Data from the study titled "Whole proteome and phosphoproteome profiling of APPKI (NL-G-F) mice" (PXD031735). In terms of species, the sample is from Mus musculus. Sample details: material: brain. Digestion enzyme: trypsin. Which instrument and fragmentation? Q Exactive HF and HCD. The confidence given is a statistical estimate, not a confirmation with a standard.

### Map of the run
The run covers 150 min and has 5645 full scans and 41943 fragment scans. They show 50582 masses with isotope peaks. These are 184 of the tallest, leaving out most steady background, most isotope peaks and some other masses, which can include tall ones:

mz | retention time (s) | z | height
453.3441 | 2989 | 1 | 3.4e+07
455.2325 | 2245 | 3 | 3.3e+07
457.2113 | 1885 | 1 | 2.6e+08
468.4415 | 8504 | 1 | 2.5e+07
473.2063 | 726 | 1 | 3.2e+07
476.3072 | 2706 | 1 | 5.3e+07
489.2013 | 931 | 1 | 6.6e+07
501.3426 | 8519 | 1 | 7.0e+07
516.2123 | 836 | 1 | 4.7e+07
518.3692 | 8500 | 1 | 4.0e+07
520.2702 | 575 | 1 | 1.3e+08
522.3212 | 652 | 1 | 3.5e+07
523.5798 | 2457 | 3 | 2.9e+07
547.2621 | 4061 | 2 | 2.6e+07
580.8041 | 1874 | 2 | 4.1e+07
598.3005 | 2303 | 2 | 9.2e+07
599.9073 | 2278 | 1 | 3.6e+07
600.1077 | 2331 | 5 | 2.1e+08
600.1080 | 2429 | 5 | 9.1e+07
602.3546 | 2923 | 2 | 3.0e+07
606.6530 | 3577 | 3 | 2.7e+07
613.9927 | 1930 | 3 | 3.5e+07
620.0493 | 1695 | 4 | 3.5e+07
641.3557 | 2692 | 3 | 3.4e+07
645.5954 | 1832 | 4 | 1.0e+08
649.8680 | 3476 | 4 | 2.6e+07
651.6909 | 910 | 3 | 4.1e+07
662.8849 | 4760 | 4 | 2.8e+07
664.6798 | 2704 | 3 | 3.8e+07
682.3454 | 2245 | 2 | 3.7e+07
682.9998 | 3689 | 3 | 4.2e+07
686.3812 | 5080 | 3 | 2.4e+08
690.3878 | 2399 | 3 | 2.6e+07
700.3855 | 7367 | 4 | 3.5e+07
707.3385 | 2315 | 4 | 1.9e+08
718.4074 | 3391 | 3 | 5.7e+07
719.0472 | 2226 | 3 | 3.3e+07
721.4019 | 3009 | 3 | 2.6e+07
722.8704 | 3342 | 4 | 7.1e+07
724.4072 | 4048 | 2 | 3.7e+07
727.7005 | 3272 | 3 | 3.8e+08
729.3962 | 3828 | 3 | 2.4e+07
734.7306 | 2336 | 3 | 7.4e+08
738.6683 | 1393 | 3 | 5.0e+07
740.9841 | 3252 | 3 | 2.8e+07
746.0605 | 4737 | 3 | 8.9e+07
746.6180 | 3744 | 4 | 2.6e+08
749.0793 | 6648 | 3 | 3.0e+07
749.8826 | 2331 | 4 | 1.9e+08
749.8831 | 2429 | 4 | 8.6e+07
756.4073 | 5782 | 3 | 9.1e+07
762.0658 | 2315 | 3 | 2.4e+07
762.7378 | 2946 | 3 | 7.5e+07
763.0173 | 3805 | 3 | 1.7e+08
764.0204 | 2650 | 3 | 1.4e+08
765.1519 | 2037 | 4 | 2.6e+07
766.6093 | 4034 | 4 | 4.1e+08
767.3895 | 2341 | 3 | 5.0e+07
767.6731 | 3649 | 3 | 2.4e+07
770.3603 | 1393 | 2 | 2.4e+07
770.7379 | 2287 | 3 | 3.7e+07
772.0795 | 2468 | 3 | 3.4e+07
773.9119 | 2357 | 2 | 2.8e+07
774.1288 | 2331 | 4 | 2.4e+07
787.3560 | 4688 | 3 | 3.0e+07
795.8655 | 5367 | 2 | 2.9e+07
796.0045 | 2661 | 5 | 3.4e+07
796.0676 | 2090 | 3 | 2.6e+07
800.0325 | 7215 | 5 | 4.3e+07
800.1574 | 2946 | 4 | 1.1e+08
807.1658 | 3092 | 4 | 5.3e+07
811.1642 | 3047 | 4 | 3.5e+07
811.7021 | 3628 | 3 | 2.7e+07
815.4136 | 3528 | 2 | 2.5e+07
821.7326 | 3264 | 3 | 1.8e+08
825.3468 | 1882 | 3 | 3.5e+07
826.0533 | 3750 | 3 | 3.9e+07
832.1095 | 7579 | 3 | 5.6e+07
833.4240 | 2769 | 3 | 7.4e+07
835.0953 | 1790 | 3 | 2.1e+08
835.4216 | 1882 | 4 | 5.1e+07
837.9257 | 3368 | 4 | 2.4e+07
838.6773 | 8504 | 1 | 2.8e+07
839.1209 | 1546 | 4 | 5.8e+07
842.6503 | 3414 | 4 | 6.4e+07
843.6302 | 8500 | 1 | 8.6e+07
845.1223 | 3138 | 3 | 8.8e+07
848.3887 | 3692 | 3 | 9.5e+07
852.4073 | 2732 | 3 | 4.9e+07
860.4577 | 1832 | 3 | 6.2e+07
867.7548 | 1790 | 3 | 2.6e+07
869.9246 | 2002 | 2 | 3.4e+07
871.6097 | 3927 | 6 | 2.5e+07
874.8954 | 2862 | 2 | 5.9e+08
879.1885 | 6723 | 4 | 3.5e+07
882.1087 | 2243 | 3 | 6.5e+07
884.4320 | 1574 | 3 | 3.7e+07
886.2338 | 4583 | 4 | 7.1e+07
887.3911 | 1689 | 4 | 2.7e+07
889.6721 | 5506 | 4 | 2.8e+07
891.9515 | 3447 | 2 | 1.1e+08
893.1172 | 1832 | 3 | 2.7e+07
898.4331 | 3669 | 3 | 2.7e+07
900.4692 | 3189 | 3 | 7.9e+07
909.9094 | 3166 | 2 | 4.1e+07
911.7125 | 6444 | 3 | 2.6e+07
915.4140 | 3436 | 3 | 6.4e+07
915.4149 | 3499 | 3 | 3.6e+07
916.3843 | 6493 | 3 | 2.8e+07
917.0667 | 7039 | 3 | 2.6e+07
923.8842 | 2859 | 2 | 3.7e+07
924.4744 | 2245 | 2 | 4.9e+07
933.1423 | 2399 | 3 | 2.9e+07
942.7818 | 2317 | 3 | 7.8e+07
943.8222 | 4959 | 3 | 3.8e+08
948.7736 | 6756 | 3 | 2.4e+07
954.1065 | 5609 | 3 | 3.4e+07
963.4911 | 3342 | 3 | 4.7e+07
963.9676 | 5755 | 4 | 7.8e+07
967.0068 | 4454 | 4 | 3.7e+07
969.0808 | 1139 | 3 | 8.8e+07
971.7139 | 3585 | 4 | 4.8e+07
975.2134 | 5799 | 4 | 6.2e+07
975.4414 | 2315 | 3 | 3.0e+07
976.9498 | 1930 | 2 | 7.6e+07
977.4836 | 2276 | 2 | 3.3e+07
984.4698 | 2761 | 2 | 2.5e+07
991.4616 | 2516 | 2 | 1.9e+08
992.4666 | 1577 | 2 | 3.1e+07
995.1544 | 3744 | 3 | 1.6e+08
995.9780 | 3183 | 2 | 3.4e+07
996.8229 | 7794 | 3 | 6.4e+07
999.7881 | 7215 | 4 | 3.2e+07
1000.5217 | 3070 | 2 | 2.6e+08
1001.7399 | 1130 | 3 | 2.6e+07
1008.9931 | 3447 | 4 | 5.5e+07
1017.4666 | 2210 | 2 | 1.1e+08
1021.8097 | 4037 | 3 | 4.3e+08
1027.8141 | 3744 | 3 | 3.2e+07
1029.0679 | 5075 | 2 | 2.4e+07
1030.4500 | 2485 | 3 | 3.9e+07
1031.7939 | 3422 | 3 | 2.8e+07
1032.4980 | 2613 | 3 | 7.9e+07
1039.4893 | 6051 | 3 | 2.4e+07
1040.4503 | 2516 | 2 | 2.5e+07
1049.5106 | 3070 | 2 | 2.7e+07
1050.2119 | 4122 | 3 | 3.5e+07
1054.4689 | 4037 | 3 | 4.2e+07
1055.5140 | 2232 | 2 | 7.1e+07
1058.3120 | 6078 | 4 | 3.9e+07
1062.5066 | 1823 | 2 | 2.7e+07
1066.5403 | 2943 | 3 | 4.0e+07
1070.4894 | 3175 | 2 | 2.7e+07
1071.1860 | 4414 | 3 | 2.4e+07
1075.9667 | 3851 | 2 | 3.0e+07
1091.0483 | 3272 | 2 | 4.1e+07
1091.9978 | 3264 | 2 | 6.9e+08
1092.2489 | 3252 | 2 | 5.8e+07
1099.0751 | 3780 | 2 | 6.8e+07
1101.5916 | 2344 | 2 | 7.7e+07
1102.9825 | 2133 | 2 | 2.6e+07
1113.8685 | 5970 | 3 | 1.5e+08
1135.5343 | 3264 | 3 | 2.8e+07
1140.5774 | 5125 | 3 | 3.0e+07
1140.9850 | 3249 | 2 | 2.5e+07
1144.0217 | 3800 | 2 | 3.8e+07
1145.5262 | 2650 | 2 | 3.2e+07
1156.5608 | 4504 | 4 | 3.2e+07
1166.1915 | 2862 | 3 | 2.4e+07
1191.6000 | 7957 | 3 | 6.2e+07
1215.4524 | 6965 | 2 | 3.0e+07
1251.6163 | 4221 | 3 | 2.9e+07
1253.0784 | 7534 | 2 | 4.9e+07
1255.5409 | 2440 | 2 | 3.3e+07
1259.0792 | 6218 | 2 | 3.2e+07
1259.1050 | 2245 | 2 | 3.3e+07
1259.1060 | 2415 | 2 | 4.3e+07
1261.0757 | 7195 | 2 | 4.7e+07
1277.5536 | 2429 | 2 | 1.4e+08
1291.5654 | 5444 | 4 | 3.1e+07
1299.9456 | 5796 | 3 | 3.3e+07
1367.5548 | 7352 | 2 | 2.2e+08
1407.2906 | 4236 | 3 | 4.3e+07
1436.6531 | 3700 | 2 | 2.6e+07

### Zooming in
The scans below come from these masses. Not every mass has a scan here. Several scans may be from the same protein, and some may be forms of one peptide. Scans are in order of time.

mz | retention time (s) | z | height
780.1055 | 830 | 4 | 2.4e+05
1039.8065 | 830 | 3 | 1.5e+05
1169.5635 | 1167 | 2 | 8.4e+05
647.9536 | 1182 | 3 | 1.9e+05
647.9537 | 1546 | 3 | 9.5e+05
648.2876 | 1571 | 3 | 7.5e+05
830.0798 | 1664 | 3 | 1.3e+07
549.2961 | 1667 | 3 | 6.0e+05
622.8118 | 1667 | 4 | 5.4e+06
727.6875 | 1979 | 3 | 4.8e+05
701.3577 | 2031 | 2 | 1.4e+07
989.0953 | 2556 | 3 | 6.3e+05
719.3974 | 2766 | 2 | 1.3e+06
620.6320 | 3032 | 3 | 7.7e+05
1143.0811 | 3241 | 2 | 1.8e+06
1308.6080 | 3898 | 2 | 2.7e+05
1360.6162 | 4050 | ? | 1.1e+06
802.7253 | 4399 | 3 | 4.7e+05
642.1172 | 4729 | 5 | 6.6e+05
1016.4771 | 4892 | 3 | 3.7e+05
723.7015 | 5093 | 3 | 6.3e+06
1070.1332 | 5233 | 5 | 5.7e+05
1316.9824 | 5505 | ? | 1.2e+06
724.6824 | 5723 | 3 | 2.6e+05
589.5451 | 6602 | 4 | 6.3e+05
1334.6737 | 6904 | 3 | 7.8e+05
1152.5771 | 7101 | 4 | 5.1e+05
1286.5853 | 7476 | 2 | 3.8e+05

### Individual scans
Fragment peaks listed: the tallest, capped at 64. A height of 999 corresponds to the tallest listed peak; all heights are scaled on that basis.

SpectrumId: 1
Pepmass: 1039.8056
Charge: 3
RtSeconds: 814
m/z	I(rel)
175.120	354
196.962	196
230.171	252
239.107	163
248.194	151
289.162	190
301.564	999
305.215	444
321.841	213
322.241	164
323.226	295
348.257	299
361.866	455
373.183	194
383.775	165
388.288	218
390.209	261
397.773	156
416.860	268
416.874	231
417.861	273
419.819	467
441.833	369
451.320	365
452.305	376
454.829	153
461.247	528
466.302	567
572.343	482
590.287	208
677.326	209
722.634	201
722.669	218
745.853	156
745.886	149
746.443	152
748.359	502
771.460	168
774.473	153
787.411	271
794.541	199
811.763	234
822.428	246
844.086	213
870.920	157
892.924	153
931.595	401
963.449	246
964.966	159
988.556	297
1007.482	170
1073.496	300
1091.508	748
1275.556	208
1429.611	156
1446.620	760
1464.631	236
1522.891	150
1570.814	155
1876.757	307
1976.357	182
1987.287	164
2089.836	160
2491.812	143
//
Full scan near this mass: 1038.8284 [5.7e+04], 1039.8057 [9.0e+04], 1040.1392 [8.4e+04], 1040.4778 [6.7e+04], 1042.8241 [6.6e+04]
Peak identities:
175.120  y1
289.162  y3
305.215  whole tag
373.183  y4-NH3
390.209  y4
397.773  b2 2+
461.247  y5
466.302  b3 2+
572.343  b5 2+
590.287  y6
677.326  y7
748.359  y8
787.411  b9 2+
794.541  b2
931.595  b3
963.449  y10
964.966  b13-H3PO4 2+
1073.496  y11-H2O
1091.508  y11
1275.556  y13-H3PO4
1446.620  y15-H3PO4
1876.757  y19-H3PO4
Best hit: [TMTpro]-GK[TMTpro]HPDGEEDGNS[Phospho]DQSQASEATGGR (0.99)
Protein: Melanoma-associated antigen D1 (Maged2, Q9ER67)

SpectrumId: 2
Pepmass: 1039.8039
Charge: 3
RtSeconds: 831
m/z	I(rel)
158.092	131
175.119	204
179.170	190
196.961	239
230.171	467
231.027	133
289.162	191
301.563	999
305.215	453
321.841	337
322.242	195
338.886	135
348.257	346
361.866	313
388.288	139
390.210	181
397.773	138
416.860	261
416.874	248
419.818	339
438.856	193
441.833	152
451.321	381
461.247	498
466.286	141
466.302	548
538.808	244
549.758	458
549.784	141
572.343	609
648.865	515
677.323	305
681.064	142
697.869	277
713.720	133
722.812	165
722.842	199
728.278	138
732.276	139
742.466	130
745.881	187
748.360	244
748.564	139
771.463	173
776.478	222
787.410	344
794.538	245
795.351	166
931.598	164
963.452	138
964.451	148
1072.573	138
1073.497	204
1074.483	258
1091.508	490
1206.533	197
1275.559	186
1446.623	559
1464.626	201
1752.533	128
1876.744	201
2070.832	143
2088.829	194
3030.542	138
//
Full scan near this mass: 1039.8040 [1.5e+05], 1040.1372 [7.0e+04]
Same precursor as scan 1 and at about the same time. Recurring here: scan 1's y1, y3, y4, y5, y7, y8, y10 and y11.
Peak identities:
158.092  y1-NH3
175.119  y1
289.162  y3
305.215  whole tag
390.210  y4
397.773  b2 2+
461.247  y5
466.302  b3 2+
572.343  b5 2+
677.323  y7
748.360  y8
787.410  b9 2+
794.538  b2
931.598  b3
963.452  y10
964.451  y10 iso1
1073.497  y11-H2O
1074.483  y11-NH3
1091.508  y11
1206.533  y12
1275.559  y13-H3PO4
1446.623  y15-H3PO4
1876.744  y19-H3PO4
2088.829  y21-H3PO4
Best hit: [TMTpro]-GK[TMTpro]HPDGEEDGNS[Phospho]DQSQASEATGGR (0.99)
Protein: Melanoma-associated antigen D1 (Maged2, Q9ER67)

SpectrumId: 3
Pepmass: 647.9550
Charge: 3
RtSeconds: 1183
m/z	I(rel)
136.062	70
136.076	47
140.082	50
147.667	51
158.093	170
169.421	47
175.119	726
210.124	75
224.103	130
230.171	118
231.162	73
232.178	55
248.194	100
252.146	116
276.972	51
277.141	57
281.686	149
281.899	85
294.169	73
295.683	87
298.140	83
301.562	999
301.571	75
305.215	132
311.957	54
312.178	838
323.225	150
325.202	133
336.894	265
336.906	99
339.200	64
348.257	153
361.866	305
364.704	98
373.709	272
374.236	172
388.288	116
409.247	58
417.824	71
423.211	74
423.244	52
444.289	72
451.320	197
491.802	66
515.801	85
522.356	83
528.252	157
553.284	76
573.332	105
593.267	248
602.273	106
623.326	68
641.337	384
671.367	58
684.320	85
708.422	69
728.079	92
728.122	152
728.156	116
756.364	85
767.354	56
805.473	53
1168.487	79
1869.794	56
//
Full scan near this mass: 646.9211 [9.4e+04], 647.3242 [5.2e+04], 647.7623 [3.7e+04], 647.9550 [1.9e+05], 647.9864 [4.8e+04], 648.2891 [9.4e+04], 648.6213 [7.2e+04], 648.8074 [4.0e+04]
Peak identities:
136.076  Y immonium
158.093  y1-NH3
175.119  y1
231.162  b1 2+
294.169  y2-H2O
295.683  b2 2+
305.215  whole tag
312.178  y2
339.200  b3 2+
373.709  b4-H3PO4 2+
423.211  y3-H2O
423.244  b5-H3PO4 2+
528.252  y4
573.332  b2-NH3
602.273  b7-H3PO4 2+
623.326  y5-H2O
641.337  y5
756.364  y6
1168.487  b6-H2O
Best hit: [TMTpro]-RESS[Phospho]VY[Phospho]DISEHR (0.95)
Protein: Glutamate receptor ionotropic, NMDA 2B (Grin2b, Q01097)

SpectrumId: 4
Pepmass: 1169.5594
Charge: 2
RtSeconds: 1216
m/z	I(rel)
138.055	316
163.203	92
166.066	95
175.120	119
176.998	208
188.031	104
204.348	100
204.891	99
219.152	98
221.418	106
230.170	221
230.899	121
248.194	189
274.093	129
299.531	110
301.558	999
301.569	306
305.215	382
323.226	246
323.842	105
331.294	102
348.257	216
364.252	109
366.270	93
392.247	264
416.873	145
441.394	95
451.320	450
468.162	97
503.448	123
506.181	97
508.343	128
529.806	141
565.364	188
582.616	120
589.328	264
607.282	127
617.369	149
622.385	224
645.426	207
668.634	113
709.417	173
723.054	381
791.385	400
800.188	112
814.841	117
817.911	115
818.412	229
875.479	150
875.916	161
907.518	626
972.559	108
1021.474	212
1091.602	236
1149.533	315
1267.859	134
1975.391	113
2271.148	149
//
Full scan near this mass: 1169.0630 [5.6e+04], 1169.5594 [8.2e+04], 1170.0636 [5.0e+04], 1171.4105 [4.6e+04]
Peak identities:
305.215  whole tag
364.252  a1
392.247  b1
451.320  y1
508.343  y2
565.364  y3
589.328  b3-H3PO4
622.385  y4
709.417  y5
791.385  b5-H3PO4
907.518  y7
1021.474  b7-H3PO4
1091.602  y9
1149.533  b8-H3PO4
Best hit: [TMTpro]-SQS[Phospho]SDTEQPSPTSGGGK[TMTpro] (0.60); or [TMTpro]-SQSS[Phospho]DTEQPSPTSGGGK[TMTpro] (0.35)
These differ only in where the modification sits.
Protein: Eukaryotic translation initiation factor 4B (Eif4b, Q8BGD9)

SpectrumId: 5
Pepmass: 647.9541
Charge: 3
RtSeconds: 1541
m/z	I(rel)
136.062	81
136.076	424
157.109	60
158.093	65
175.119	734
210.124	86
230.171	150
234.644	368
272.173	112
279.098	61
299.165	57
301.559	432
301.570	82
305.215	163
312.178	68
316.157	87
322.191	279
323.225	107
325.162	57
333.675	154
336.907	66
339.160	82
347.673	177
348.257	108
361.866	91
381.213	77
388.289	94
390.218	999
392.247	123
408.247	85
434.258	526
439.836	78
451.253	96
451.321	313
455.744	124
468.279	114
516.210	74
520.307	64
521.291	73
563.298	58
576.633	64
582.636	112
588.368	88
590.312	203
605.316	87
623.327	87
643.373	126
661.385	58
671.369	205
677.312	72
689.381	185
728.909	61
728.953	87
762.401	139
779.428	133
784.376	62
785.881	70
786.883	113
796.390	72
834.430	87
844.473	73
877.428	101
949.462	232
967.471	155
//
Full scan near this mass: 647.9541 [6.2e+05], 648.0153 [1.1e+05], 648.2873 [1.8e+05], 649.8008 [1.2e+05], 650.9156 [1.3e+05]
Peak identities:
136.076  Y immonium
157.109  y1-H2O
158.093  y1-NH3
175.119  y1
234.644  y3 2+
279.098  internal YD
299.165  y4 2+
305.215  whole tag
333.675  y5-H3PO4 2+
390.218  y6-H3PO4 2+
434.258  b1
451.253  y3-NH3
468.279  y3
521.291  b2
590.312  b3-H3PO4
689.381  b4-H3PO4
779.428  y6-H3PO4
967.471  b6-H3PO4
Best hit: [TMTpro]-ESS[Phospho]VYDIS[Phospho]EHRR (0.95)
Protein: Glutamate receptor ionotropic, NMDA 2B (Grin2b, Q01097)

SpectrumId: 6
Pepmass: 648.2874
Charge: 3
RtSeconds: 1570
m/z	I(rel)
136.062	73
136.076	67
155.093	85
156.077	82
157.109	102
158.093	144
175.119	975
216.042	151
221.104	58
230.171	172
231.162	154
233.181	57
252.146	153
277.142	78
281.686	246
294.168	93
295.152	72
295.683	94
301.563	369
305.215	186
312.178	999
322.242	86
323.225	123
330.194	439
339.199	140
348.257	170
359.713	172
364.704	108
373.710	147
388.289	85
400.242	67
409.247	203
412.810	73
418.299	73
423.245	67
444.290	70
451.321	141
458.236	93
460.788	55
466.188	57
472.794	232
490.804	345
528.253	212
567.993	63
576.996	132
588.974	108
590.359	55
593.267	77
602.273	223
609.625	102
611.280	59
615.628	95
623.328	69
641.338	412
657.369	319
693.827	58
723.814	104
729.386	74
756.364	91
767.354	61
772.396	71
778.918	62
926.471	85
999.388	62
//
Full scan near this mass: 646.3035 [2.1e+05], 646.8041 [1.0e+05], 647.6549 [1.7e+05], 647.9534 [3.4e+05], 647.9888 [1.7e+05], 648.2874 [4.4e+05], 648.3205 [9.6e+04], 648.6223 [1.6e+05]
Peak identities:
136.076  Y immonium
157.109  y1-H2O
158.093  y1-NH3
175.119  y1
216.042  Y(ph) immonium
231.162  b1 2+
294.168  y2-H2O
295.152  y2-NH3
295.683  b2 2+
305.215  whole tag
312.178  y2
330.194  b3-H3PO4 2+
373.710  b4-H3PO4 2+
423.245  b5-H3PO4 2+
528.253  y4
590.359  b2
602.273  b7-H3PO4 2+
623.328  y5-H2O
641.338  y5
756.364  y6
999.388  y7
Best hit: [TMTpro]-RES[Phospho]SVY[Phospho]DISEHR picked at isotope +1 (0.65); or [TMTpro]-RESS[Phospho]VY[Phospho]DISEHR picked at isotope +1 (0.30)
These differ only in where the modification sits.
Protein: Glutamate receptor ionotropic, NMDA 2B (Grin2b, Q01097)

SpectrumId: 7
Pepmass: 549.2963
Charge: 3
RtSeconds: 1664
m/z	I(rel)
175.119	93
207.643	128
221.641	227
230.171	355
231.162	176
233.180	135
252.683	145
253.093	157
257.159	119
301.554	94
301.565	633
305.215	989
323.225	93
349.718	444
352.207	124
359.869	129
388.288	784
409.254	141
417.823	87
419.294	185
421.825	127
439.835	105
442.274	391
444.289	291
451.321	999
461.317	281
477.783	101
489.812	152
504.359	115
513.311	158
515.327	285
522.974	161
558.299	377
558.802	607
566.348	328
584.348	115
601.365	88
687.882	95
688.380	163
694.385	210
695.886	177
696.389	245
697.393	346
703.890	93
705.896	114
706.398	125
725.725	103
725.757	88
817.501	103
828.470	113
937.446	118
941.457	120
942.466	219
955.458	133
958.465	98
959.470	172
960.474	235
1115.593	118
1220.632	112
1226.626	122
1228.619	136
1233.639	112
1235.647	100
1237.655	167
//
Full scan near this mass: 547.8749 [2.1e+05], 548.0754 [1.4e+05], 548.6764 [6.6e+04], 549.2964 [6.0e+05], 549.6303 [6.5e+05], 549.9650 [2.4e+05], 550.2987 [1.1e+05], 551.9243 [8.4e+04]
Peak identities:
231.162  b1 2+
305.215  whole tag
349.718  b4-H3PO4 2+
352.207  y3 2+
451.321  y1
461.317  b1
504.359  a2
515.327  b2-NH3
566.348  y2
Best hit: [TMTpro]-RAPS[Phospho]FHDK[TMTpro] (0.99)
Protein: Cytochrome c oxidase subunit 7B, mitochondrial (Cox7b, P56393)

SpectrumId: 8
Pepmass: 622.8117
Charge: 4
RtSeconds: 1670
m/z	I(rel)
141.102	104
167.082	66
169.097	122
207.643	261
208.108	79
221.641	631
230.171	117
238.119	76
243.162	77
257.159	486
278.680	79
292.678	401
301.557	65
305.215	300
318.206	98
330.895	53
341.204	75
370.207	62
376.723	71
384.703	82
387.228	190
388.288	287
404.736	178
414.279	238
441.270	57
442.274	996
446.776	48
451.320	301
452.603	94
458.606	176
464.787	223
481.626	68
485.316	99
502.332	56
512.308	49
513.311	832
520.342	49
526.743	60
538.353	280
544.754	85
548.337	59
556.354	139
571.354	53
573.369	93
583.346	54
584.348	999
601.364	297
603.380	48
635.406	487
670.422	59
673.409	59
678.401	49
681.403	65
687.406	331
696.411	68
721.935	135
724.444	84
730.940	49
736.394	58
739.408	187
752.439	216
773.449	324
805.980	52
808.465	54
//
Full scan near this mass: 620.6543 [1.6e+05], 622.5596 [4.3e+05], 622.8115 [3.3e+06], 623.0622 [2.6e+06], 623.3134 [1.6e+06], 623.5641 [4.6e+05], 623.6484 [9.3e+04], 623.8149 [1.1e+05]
Peak identities:
141.102  internal AP-CO
169.097  internal AP
221.641  b1 2+
257.159  b2 2+
292.678  b3 2+
305.215  whole tag
318.206  y3 2+
341.204  b4 2+
376.723  b5 2+
414.279  a1
442.274  b1
451.320  y1
485.316  a2
513.311  b2
520.342  y2-H2O
538.353  y2
556.354  a3
584.348  b3
635.406  y3
681.403  b4
724.444  a5
752.439  b5
Best hit: [TMTpro]-HAAPAPS[Phospho]AK[TMTpro]S[Phospho]S[Phospho]PSK[TMTpro] (0.95)
Protein: Dihydropyrimidinase-related protein 1 (Crmp1, P97427)

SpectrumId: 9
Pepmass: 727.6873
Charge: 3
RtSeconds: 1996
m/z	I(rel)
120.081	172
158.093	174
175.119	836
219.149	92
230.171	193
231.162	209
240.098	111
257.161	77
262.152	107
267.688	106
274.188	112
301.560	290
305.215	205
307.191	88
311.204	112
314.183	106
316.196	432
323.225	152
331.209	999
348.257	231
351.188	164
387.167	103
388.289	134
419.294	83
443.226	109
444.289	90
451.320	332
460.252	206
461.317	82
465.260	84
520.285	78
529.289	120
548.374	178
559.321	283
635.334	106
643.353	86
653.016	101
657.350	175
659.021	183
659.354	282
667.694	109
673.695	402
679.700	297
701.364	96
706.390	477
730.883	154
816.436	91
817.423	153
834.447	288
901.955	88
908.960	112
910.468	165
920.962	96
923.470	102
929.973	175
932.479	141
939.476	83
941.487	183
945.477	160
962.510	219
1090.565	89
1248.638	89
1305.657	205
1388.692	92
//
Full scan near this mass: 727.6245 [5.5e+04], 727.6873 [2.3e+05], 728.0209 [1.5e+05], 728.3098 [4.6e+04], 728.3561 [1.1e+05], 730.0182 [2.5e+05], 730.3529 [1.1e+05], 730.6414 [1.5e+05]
Peak identities:
120.081  F immonium
158.093  y1-NH3
175.119  y1
231.162  b1 2+
257.161  y2-NH3
274.188  y2
305.215  whole tag
314.183  y3-NH3
316.196  b3-H3PO4 2+
331.209  y3
443.226  y4-NH3
460.252  y4
461.317  b1
559.321  y5
701.364  a3
706.390  y6
816.436  y7-H2O
817.423  y7-NH3
834.447  y7
945.477  y8-NH3
962.510  y8
1090.565  y9
1248.638  y11
1305.657  y12
1388.692  y13-CH4SO
Best hit: [TMTpro]-RTS[Phospho]M[Oxidation]GGTQQQFVEGVR (0.85); or [TMTpro]-RT[Phospho]SM[Oxidation]GGTQQQFVEGVR (0.10)
These differ only in where the modification sits.
Protein: Catenin beta-1 (Ctnnb1, Q02248)

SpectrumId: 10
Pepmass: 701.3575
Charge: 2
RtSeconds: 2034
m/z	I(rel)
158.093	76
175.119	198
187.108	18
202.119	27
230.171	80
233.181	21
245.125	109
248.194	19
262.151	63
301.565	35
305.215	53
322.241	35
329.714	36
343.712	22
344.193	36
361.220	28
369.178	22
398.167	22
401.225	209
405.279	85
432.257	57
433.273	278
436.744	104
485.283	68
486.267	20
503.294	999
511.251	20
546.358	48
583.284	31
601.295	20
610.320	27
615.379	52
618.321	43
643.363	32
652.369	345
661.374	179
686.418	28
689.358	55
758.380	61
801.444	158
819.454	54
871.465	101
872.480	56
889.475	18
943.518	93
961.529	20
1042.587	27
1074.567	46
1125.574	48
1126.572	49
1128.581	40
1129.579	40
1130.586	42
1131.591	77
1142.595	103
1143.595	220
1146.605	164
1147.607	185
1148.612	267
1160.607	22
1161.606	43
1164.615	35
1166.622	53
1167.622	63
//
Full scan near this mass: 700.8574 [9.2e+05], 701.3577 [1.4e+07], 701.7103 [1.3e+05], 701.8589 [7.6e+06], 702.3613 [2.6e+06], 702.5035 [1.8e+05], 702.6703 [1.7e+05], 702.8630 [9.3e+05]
Peak identities:
158.093  y1-NH3
175.119  y1
187.108  internal VS
245.125  y2-NH3
262.151  y2
305.215  whole tag
344.193  y3-NH3
361.220  y3
405.279  a1
432.257  y4
433.273  b1
485.283  y5-H2O
486.267  y5-NH3
503.294  y5
546.358  b2
601.295  y6-NH3
615.379  b3-H3PO4
618.321  y6
652.369  precursor-H3PO4 2+
686.418  b4-H3PO4
689.358  y7
758.380  y8-H3PO4
801.444  b5-H3PO4
871.465  y9-H3PO4
872.480  b6-H3PO4
943.518  b7-H3PO4
1042.587  b8-H3PO4
Best hit: [TMTpro]-QLS[Phospho]ADAAVSR (0.99)
Protein: Protein phosphatase 1 regulatory subunit 29 (Elfn2, Q68FM6)

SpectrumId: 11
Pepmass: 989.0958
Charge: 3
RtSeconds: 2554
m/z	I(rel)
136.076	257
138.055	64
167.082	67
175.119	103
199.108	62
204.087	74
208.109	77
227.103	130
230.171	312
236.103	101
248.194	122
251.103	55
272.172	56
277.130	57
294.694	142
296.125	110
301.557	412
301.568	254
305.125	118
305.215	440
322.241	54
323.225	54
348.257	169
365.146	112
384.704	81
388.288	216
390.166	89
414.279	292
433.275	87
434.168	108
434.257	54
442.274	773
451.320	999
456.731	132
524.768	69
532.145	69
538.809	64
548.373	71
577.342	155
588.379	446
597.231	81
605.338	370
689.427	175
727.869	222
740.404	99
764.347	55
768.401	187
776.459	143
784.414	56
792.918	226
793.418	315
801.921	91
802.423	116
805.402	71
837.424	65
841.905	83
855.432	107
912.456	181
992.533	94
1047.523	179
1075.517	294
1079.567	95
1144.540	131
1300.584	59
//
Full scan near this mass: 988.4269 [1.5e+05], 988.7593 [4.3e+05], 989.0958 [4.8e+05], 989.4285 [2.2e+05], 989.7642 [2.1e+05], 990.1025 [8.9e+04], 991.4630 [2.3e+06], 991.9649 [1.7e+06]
Peak identities:
136.076  Y immonium
199.108  internal PE-CO
227.103  internal PE
251.103  internal YS
294.694  y2 2+
305.215  whole tag
384.704  b3 2+
390.166  internal PEY
414.279  a1
442.274  b1
451.320  y1
456.731  b5 2+
577.342  a2
588.379  y2
605.338  b2
689.427  y3
740.404  a3
768.401  b3
776.459  y4
837.424  b4-H2O
855.432  b4
912.456  b5
992.533  y6
1047.523  a6
1075.517  b6
1079.567  y7
1144.540  b7-H2O
Best hit: [TMTpro]-HYYSGYSS[Phospho]S[Phospho]PEYSSESTHK[TMTpro] picked at isotope +1 (0.35); or [TMTpro]-HYYSGYS[Phospho]SS[Phospho]PEYSSESTHK[TMTpro] picked at isotope +1 (0.25); or [TMTpro]-HYYSGYSSS[Phospho]PEY[Phospho]SSESTHK[TMTpro] picked at isotope +1 (0.15); or [TMTpro]-HYYSGYS[Phospho]S[Phospho]SPEYSSESTHK[TMTpro] picked at isotope +1 (0.10)
These differ only in where the modification sits.
Protein: Protein phosphatase 1 regulatory subunit 29 (Elfn2, Q68FM6)

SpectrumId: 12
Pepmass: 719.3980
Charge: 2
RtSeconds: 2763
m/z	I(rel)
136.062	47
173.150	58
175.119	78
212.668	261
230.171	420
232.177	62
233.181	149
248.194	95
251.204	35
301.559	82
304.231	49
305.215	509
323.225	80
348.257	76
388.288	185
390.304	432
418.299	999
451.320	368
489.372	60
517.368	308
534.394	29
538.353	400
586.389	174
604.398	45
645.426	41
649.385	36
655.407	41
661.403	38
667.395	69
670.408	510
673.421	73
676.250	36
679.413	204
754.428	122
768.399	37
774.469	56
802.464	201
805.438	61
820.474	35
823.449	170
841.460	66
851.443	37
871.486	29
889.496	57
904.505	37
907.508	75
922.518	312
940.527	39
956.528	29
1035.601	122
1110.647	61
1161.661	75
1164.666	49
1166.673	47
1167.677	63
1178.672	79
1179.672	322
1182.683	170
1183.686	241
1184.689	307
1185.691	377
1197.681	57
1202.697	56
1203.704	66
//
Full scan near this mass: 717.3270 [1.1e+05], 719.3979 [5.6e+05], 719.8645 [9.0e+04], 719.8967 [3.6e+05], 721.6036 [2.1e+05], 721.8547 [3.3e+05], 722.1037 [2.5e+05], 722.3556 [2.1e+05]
Peak identities:
305.215  whole tag
390.304  a1
418.299  b1
451.320  y1
489.372  a2
517.368  b2
538.353  y2
586.389  b3-H3PO4
649.385  y3-H2O
667.395  y3
670.408  precursor-H3PO4 2+
673.421  b4-H3PO4
754.428  y4
802.464  b5-H3PO4
823.449  y5-H3PO4
889.496  b6-H3PO4
922.518  y6-H3PO4
Best hit: [TMTpro]-LVS[Phospho]SESK[TMTpro] (0.90); or [TMTpro]-LVSS[Phospho]ESK[TMTpro] (0.10)
These differ only in where the modification sits.
Protein: Wolframin (Wfs1, P56695)

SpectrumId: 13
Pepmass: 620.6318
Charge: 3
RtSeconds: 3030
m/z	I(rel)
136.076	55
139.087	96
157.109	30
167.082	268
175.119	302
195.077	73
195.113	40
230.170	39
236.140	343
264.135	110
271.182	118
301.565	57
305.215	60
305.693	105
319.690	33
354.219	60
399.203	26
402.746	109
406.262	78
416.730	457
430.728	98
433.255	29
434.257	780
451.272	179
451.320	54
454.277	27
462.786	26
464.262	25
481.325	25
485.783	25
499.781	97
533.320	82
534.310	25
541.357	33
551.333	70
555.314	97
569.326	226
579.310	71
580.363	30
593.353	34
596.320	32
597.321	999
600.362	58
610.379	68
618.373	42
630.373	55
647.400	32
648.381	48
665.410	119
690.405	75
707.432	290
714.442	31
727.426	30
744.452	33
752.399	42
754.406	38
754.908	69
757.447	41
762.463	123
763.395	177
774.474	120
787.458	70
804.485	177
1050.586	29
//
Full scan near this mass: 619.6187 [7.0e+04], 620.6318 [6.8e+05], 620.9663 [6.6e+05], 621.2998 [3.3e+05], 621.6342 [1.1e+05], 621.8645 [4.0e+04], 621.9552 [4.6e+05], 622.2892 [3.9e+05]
Peak identities:
136.076  Y immonium
157.109  y1-H2O
175.119  y1
195.113  internal PP
271.182  y4 2+
305.215  whole tag
305.693  y5-H3PO4 2+
354.219  y6-H3PO4 2+
402.746  y7-H3PO4 2+
406.262  a1
434.257  b1
451.272  y8-H3PO4 2+
541.357  y4
569.326  a2
579.310  b2-H2O
597.321  b2
610.379  y5-H3PO4
707.432  y6-H3PO4
763.395  b4-H3PO4
804.485  y7-H3PO4
Best hit: [TMTpro]-EYPS[Phospho]PPPS[Phospho]PLRR (0.99)
Protein: Protein TANC2 (Tanc2, A2A690)

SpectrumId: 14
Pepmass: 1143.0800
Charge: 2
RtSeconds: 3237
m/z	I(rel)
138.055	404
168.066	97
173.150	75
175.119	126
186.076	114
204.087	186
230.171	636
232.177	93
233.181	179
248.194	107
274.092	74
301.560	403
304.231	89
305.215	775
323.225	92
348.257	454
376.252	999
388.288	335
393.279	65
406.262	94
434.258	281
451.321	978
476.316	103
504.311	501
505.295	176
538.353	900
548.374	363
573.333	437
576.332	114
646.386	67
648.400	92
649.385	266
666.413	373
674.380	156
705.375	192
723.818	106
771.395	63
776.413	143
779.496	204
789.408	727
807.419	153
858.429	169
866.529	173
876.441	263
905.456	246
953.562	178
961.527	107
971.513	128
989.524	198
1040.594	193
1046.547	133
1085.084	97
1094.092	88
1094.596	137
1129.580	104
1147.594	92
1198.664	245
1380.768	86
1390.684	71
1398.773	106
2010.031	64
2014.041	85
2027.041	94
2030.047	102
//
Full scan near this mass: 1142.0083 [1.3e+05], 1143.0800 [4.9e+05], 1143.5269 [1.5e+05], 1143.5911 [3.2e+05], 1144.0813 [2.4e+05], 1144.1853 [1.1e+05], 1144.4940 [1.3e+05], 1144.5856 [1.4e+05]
Peak identities:
305.215  whole tag
348.257  a1
376.252  b1
451.321  y1
476.316  a2
504.311  b2
538.353  y2
573.333  b3-H2O
648.400  y3-H2O
649.385  y3-NH3
666.413  y3
674.380  b4-H2O
779.496  y4
789.408  b5-H2O
807.419  b5
866.529  y5
876.441  b6-H3PO4
953.562  y6
989.524  b7-H3PO4
1040.594  y7
1046.547  b8-H3PO4
1094.092  precursor-H3PO4 2+
1094.596  precursor-H3PO4 2+ iso1
1147.594  b9-H3PO4
1198.664  y9
1380.768  y11-H3PO4
Best hit: [TMTpro]-AQSTDS[Phospho]LGTSSSLQSK[TMTpro] (0.75); or [TMTpro]-AQS[Phospho]TDSLGTSSSLQSK[TMTpro] (0.20)
These differ only in where the modification sits.
Protein: Rab GTPase-binding effector protein 1 (Rabep1, O35551)

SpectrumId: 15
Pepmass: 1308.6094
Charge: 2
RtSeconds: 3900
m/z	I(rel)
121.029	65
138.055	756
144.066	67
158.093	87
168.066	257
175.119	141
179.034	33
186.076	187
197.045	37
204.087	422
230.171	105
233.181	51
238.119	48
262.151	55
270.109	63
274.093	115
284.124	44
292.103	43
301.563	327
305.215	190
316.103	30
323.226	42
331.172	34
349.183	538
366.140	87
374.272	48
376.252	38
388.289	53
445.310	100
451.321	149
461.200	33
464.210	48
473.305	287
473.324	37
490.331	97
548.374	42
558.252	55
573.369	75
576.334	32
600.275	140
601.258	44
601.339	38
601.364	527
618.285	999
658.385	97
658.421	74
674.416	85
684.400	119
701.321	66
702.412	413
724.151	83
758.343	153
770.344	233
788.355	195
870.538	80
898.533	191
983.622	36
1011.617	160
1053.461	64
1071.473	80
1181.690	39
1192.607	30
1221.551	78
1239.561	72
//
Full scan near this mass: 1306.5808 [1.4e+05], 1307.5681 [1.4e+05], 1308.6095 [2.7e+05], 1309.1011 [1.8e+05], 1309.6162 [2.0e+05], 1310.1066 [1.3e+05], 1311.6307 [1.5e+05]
Peak identities:
305.215  whole tag
376.252  b1
445.310  a2
451.321  y1
473.305  b2
573.369  a3
601.364  b3
674.416  a4
684.400  b4-H2O
702.412  b4
758.343  y10-H2O 2+
Best hit: [TMTpro]-APQTGS[Phospho]REET[Phospho]DRAGPM[Oxidation]K[TMTpro] picked at isotope +1 (0.35)
Protein: Wolframin (Wfs1, P56695), if the peptide is right

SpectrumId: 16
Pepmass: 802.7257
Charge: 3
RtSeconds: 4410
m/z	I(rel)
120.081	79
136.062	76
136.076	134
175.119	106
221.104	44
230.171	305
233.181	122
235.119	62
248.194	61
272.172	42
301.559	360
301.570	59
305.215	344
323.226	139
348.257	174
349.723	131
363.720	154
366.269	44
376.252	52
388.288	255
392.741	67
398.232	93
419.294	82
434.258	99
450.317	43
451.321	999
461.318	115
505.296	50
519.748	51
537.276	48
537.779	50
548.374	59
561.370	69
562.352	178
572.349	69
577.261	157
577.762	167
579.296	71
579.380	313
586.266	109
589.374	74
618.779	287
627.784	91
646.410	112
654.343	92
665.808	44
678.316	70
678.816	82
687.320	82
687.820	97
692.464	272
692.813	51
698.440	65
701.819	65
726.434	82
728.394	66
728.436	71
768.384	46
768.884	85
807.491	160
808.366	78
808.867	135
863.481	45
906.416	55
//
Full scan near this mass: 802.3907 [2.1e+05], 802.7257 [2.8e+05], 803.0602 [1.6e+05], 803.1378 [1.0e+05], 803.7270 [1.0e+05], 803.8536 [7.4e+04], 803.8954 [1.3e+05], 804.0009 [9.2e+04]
Peak identities:
120.081  F immonium
136.076  Y immonium
305.215  whole tag
363.720  b3 2+
398.232  b4-H3PO4 2+
451.321  y1
461.318  b1
519.748  b5-H3PO4 2+
561.370  y2-H2O
562.352  y2-NH3
572.349  b2-NH3
577.261  b6-H3PO4 2+
577.762  b6-H3PO4 2+ iso1
579.380  y2
589.374  b2
627.784  b7-H3PO4 2+
692.464  y3
698.440  a3
726.434  b3
807.491  y4
808.366  b10-H3PO4 2+
808.867  b10-H3PO4 2+ iso1
Best hit: [TMTpro]-RQHS[Phospho]Y[Phospho]DTFVDLQK[TMTpro] picked at isotope +1 (0.65); or [TMTpro]-RQHS[Phospho]YDT[Phospho]FVDLQK[TMTpro] picked at isotope +1 (0.30)
These differ only in where the modification sits.
Protein: Glutamate receptor ionotropic, NMDA 2B (Grin2b, Q01097)

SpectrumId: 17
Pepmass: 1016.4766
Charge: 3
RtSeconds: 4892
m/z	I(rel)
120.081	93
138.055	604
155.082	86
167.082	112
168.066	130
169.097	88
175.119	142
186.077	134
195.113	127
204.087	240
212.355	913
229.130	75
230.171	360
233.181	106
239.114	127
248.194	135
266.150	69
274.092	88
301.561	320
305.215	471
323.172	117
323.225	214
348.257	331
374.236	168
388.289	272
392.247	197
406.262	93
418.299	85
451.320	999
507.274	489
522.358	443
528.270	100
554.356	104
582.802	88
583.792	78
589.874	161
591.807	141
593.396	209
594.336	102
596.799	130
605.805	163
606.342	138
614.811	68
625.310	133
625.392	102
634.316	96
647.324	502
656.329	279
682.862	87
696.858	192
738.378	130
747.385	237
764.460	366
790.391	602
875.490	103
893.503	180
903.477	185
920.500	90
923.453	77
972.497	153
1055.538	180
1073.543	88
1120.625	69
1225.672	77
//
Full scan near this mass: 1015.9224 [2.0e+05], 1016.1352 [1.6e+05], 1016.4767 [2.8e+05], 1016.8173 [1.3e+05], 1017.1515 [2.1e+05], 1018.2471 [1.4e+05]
Peak identities:
305.215  whole tag
392.247  b1
451.320  y1
507.274  b2
522.358  y2
593.396  y3
606.342  b3
614.811  b9-H3PO4 2+
764.460  y5
790.391  b5-H3PO4
875.490  y6-H2O
893.503  y6
903.477  b6-H3PO4
1120.625  y8
Best hit: [TMTpro]-SDVS[Phospho]DISTHTVT[Phospho]YGNIEGNAAK[TMTpro] (0.25); or [TMTpro]-SDVS[Phospho]DISTHT[Phospho]VTYGNIEGNAAK[TMTpro] (0.25); or [TMTpro]-SDVS[Phospho]DISTHTVTY[Phospho]GNIEGNAAK[TMTpro] (0.20); or [TMTpro]-SDVS[Phospho]DIS[Phospho]THTVTYGNIEGNAAK[TMTpro] (0.05)
These differ only in where the modification sits.
Protein: Glutamate receptor ionotropic, NMDA 2B (Grin2b, Q01097), if the peptide is right

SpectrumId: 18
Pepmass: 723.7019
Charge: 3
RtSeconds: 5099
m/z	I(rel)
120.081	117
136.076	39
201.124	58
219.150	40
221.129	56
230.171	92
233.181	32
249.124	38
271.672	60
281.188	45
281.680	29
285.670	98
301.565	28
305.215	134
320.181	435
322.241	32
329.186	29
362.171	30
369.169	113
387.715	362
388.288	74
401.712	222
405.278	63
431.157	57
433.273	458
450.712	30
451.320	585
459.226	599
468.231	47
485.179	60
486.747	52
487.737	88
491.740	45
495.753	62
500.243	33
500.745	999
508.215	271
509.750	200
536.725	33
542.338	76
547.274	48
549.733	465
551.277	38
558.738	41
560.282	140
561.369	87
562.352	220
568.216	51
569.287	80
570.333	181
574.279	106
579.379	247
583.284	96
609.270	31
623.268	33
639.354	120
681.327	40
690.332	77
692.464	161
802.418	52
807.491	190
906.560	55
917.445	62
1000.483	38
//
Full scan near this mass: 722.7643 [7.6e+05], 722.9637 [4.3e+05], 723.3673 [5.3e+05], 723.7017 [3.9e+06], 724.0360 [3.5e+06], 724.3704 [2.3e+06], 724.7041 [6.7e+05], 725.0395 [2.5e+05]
Peak identities:
120.081  F immonium
136.076  Y immonium
221.129  internal TF-CO
249.124  internal TF
281.680  y2-NH3 2+
285.670  b2 2+
305.215  whole tag
320.181  b3-H3PO4 2+
362.171  internal FVD
369.169  b3 2+
401.712  b4-H3PO4 2+
405.278  a1
433.273  b1
451.320  y1
459.226  b5-H3PO4 2+
508.215  b5 2+
509.750  b6-H3PO4 2+
542.338  a2
549.733  b6-H2O 2+
558.738  b6 2+
561.369  y2-H2O
562.352  y2-NH3
570.333  b2
579.379  y2
583.284  b7-H3PO4 2+
623.268  b7-H2O 2+
639.354  b3-H3PO4
690.332  b9-H3PO4 2+
692.464  y3
802.418  b4-H3PO4
807.491  y4
906.560  y5
917.445  b5-H3PO4
Best hit: [TMTpro]-QHS[Phospho]YDTFVDLQK[TMTpro] (0.99)
Protein: Glutamate receptor ionotropic, NMDA 2B (Grin2b, Q01097)

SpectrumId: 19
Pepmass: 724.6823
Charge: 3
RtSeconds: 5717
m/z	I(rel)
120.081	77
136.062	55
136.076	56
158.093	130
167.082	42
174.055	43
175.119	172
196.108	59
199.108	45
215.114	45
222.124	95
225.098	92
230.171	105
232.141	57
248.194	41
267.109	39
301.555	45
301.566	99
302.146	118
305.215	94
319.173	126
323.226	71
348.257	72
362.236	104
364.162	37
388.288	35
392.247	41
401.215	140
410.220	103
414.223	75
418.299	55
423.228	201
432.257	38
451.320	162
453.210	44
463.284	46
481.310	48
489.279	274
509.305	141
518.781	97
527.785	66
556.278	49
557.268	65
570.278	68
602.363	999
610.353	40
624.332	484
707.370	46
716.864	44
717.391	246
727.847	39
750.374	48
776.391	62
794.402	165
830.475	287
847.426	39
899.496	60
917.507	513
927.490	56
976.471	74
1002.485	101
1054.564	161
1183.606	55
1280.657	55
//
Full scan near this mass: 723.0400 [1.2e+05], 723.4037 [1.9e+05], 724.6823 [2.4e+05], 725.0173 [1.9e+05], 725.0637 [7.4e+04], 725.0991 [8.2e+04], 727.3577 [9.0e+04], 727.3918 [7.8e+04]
Peak identities:
120.081  F immonium
158.093  y1-NH3
175.119  y1
215.114  y2-NH3
225.098  internal HS
232.141  y2
267.109  internal EH
302.146  y3-NH3
305.215  whole tag
319.173  y3
362.236  b1
364.162  internal PEH
432.257  y4
453.210  internal HSLD
481.310  a2
489.279  y5
509.305  b2
518.781  y10-H2O 2+
527.785  y10 2+
602.363  y6
624.332  b3
707.370  b4-H2O
717.391  y7
794.402  b5-H3PO4
830.475  y8
899.496  y9-H2O
917.507  y9
1054.564  y10
1183.606  y11
1280.657  y12
Best hit: [TMTpro]-GFDTS[Phospho]PEHSLDLGISGR (0.75); or [TMTpro]-GFDT[Phospho]SPEHSLDLGISGR (0.20)
These differ only in where the modification sits.
Protein: E1A-binding protein p400 (Ep400, Q8CHI8)

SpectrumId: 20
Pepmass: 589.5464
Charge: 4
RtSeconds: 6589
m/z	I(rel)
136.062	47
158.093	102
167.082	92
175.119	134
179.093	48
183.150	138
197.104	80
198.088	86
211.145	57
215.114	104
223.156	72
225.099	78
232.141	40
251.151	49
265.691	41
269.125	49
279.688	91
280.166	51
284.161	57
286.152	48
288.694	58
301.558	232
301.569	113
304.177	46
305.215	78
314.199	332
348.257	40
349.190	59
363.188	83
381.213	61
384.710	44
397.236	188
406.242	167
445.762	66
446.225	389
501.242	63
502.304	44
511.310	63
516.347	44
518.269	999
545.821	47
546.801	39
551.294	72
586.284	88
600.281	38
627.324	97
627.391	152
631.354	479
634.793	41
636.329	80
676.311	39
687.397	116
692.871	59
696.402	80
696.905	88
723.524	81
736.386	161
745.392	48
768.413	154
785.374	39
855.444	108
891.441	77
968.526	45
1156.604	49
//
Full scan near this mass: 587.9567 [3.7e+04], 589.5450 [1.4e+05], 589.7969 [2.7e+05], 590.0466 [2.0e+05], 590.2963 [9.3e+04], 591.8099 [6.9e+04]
Peak identities: no ion series assigned
Best hit: unassigned

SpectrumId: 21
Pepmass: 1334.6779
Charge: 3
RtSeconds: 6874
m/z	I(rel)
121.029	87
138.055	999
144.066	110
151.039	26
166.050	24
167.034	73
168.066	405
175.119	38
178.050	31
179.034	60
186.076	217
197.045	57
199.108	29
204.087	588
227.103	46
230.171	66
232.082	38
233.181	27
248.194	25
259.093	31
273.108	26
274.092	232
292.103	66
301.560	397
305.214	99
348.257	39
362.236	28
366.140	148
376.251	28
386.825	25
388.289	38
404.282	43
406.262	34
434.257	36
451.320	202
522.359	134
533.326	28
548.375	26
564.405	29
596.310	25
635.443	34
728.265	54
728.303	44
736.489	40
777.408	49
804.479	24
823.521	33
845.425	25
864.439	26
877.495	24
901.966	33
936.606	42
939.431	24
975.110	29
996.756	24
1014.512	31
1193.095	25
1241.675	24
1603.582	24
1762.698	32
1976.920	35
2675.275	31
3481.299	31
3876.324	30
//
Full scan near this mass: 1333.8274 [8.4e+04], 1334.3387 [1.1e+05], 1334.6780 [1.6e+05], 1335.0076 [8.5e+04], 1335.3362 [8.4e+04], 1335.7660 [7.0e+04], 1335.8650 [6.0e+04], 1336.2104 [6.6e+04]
Peak identities:
305.214  whole tag
406.262  b1
451.320  y1
522.359  y2
533.326  y7 2+
635.443  y3
736.489  y4
777.408  b6
823.521  y5
864.439  b7
936.606  y6
1014.512  b17 2+
1193.095  b20 2+
Best hit: [TMTpro]-TGAAGDSLARPEEELPEIEN[Deamidated]GQGS[Phospho]AAEISTIAK[TMTpro] picked at isotope +1 (0.60); or [TMTpro]-TGAAGDSLARPEEELPEIENGQGS[Phospho]AAEISTIAK[TMTpro] picked at isotope +2 (0.30)
The extra dalton could be deamidation or an isotope peak.
Protein: Protein phosphatase 1 regulatory subunit 29 (Elfn2, Q68FM6)

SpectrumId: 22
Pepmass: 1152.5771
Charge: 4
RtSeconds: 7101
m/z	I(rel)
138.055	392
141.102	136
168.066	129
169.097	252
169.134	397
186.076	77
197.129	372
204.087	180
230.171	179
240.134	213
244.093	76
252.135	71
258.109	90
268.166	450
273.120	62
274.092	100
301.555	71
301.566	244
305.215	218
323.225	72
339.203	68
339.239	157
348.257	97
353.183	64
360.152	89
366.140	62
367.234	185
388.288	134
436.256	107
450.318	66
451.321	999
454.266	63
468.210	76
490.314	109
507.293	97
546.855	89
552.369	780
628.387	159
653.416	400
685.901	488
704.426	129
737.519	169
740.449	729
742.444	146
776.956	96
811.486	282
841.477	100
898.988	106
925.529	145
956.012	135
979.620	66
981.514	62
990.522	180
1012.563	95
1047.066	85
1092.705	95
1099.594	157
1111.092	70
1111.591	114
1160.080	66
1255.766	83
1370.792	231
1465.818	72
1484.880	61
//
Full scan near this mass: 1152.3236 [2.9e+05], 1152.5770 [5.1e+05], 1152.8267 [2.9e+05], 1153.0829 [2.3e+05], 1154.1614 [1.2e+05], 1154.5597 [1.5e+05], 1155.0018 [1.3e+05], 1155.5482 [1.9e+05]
Peak identities:
141.102  internal PA-CO
169.097  internal PA
169.134  internal PV-CO
197.129  internal PV
240.134  internal PAA
244.093  internal DQ
258.109  internal QE
268.166  internal APV
273.120  internal SNA
305.215  whole tag
339.203  internal AAPV
360.152  internal SSNA
367.234  internal PVAV
436.256  internal PAAPV
451.321  y1
454.266  y6-H2O 2+
490.314  b4 2+
507.293  internal PAAPVA
546.855  b5 2+
552.369  y2
628.387  b6 2+
653.416  y3
685.901  b7 2+
737.519  b1
740.449  y4
742.444  b8 2+
776.956  b9-H3PO4 2+
811.486  y5
841.477  b10-H3PO4 2+
898.988  b11-H3PO4 2+
925.529  y6
956.012  b12-H3PO4 2+
979.620  b4
1012.563  y7
1092.705  b5
1099.594  y8
1160.080  b15-H3PO4 2+
1255.766  b6
1370.792  b7
1465.818  y12
Best hit: [TMTpro]-K[TMTpro]AGNLYDIS[Phospho]EDNS[Phospho]LQELDQPAAPVAVSSNASTTK[TMTpro] picked at isotope +1 (0.95)
Protein: Glutamate receptor ionotropic, NMDA 2B (Grin2b, Q01097)

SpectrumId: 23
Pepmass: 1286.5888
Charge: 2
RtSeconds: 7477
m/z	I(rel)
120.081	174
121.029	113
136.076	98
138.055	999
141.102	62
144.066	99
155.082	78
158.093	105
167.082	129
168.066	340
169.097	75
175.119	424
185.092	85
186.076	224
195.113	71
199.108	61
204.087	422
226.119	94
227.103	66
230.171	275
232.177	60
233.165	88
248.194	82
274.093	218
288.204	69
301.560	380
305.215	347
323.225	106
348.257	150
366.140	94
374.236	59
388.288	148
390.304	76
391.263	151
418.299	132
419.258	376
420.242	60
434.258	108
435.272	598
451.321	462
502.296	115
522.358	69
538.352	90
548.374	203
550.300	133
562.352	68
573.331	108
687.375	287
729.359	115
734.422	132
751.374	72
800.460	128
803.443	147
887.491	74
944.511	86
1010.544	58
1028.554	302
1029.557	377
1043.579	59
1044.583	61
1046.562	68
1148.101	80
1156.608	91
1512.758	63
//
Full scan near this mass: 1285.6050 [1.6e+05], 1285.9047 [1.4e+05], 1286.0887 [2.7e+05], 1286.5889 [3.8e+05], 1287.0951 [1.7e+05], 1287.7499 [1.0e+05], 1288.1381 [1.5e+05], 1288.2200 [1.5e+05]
Peak identities:
120.081  F immonium
158.093  y1-NH3
175.119  y1
288.204  y2
305.215  whole tag
391.263  a1
419.258  b1
435.272  y3
502.296  b2-CH4SO
550.300  y4
573.331  b3-CH4SO
687.375  b4-CH4SO
734.422  y6
751.374  b4
800.460  b5-CH4SO
803.443  y7-H3PO4
1028.554  y9-H3PO4
1029.557  y9-H3PO4 iso1
Best hit: [TMTpro]-NM[Oxidation]ANLS[Phospho]GVNGSPQS[Phospho]ALDFIR picked at isotope +1 (0.50); or [TMTpro]-NM[Oxidation]ANLSGVNGS[Phospho]PQS[Phospho]ALDFIR picked at isotope +1 (0.25); or [TMTpro]-NM[Oxidation]ANLS[Phospho]GVNGS[Phospho]PQSALDFIR picked at isotope +1 (0.15)
These differ only in where the modification sits.
Protein: Glutamate receptor ionotropic, NMDA 2B (Grin2b, Q01097)

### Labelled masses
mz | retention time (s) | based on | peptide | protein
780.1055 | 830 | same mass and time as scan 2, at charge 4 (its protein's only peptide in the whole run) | [TMTpro]-GK[TMTpro]HPDGEEDGNS[Phospho]DQSQASEATGGR | Maged2 (rests on one peptide)
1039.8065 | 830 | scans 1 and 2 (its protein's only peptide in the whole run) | [TMTpro]-GK[TMTpro]HPDGEEDGNS[Phospho]DQSQASEATGGR | Maged2 (rests on one peptide)
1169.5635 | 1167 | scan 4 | [TMTpro]-SQS[Phospho]SDTEQPSPTSGGGK[TMTpro] (site uncertain) | Eif4b
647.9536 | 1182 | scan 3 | [TMTpro]-RESS[Phospho]VY[Phospho]DISEHR | Grin2b
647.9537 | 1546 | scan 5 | [TMTpro]-ESS[Phospho]VYDIS[Phospho]EHRR | Grin2b
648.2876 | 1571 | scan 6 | [TMTpro]-RES[Phospho]SVY[Phospho]DISEHR picked at isotope +1 (site uncertain) | Grin2b
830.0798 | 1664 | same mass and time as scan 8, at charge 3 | [TMTpro]-HAAPAPS[Phospho]AK[TMTpro]S[Phospho]S[Phospho]PSK[TMTpro] | Crmp1
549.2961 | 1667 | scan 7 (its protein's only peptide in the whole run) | [TMTpro]-RAPS[Phospho]FHDK[TMTpro] | Cox7b (rests on one peptide)
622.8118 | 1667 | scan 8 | [TMTpro]-HAAPAPS[Phospho]AK[TMTpro]S[Phospho]S[Phospho]PSK[TMTpro] | Crmp1
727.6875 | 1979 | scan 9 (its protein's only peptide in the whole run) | [TMTpro]-RTS[Phospho]M[Oxidation]GGTQQQFVEGVR (site uncertain) | Ctnnb1 (rests on one peptide)
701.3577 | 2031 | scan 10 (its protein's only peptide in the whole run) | [TMTpro]-QLS[Phospho]ADAAVSR | Elfn2 (rests on one peptide)
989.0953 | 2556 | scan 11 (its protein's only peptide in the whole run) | [TMTpro]-HYYSGYSS[Phospho]S[Phospho]PEYSSESTHK[TMTpro] picked at isotope +1 (site uncertain) | Elfn2 (rests on one peptide)
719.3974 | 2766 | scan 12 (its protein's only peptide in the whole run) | [TMTpro]-LVS[Phospho]SESK[TMTpro] (site uncertain) | Wfs1 (rests on one peptide)
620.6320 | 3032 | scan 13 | [TMTpro]-EYPS[Phospho]PPPS[Phospho]PLRR | Tanc2
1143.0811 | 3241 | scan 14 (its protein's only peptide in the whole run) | [TMTpro]-AQSTDS[Phospho]LGTSSSLQSK[TMTpro] (site uncertain) | Rabep1 (rests on one peptide)
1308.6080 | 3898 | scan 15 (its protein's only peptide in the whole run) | [TMTpro]-APQTGS[Phospho]REET[Phospho]DRAGPM[Oxidation]K[TMTpro] picked at isotope +1 (only a guess) | Wfs1, if the peptide is right (rests on one peptide)
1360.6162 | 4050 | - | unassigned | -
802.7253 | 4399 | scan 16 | [TMTpro]-RQHS[Phospho]Y[Phospho]DTFVDLQK[TMTpro] picked at isotope +1 (site uncertain) | Grin2b
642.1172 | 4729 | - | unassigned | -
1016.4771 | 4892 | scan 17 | [TMTpro]-SDVS[Phospho]DISTHTVT[Phospho]YGNIEGNAAK[TMTpro] (only a guess) | Grin2b, if the peptide is right
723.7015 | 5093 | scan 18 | [TMTpro]-QHS[Phospho]YDTFVDLQK[TMTpro] | Grin2b
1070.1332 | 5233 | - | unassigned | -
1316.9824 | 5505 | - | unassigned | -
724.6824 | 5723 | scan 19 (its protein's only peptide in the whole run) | [TMTpro]-GFDTS[Phospho]PEHSLDLGISGR (site uncertain) | Ep400 (rests on one peptide)
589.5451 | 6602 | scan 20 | unassigned | -
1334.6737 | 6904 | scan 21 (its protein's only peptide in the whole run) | [TMTpro]-TGAAGDSLARPEEELPEIEN[Deamidated]GQGS[Phospho]AAEISTIAK[TMTpro] picked at isotope +1 (uncertain) | Elfn2 (rests on one peptide)
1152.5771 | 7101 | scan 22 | [TMTpro]-K[TMTpro]AGNLYDIS[Phospho]EDNS[Phospho]LQELDQPAAPVAVSSNASTTK[TMTpro] picked at isotope +1 | Grin2b
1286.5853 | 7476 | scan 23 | [TMTpro]-NM[Oxidation]ANLS[Phospho]GVNGSPQS[Phospho]ALDFIR picked at isotope +1 (site uncertain) | Grin2b

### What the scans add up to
- Scans 3, 5, 6, 16, 18, 22 and 23: 6 peptides of Glutamate receptor ionotropic, NMDA 2B (Grin2b, Q01097). These scans cover residues 907-939, 1247-1280 and 1300-1312 of its 1482 residues. Scan 17 may belong here too.
- Scans 10, 11 and 21: 3 peptides of Protein phosphatase 1 regulatory subunit 29 (Elfn2, Q68FM6). These scans cover residues 507-539, 620-629 and 753-771 of its 823 residues.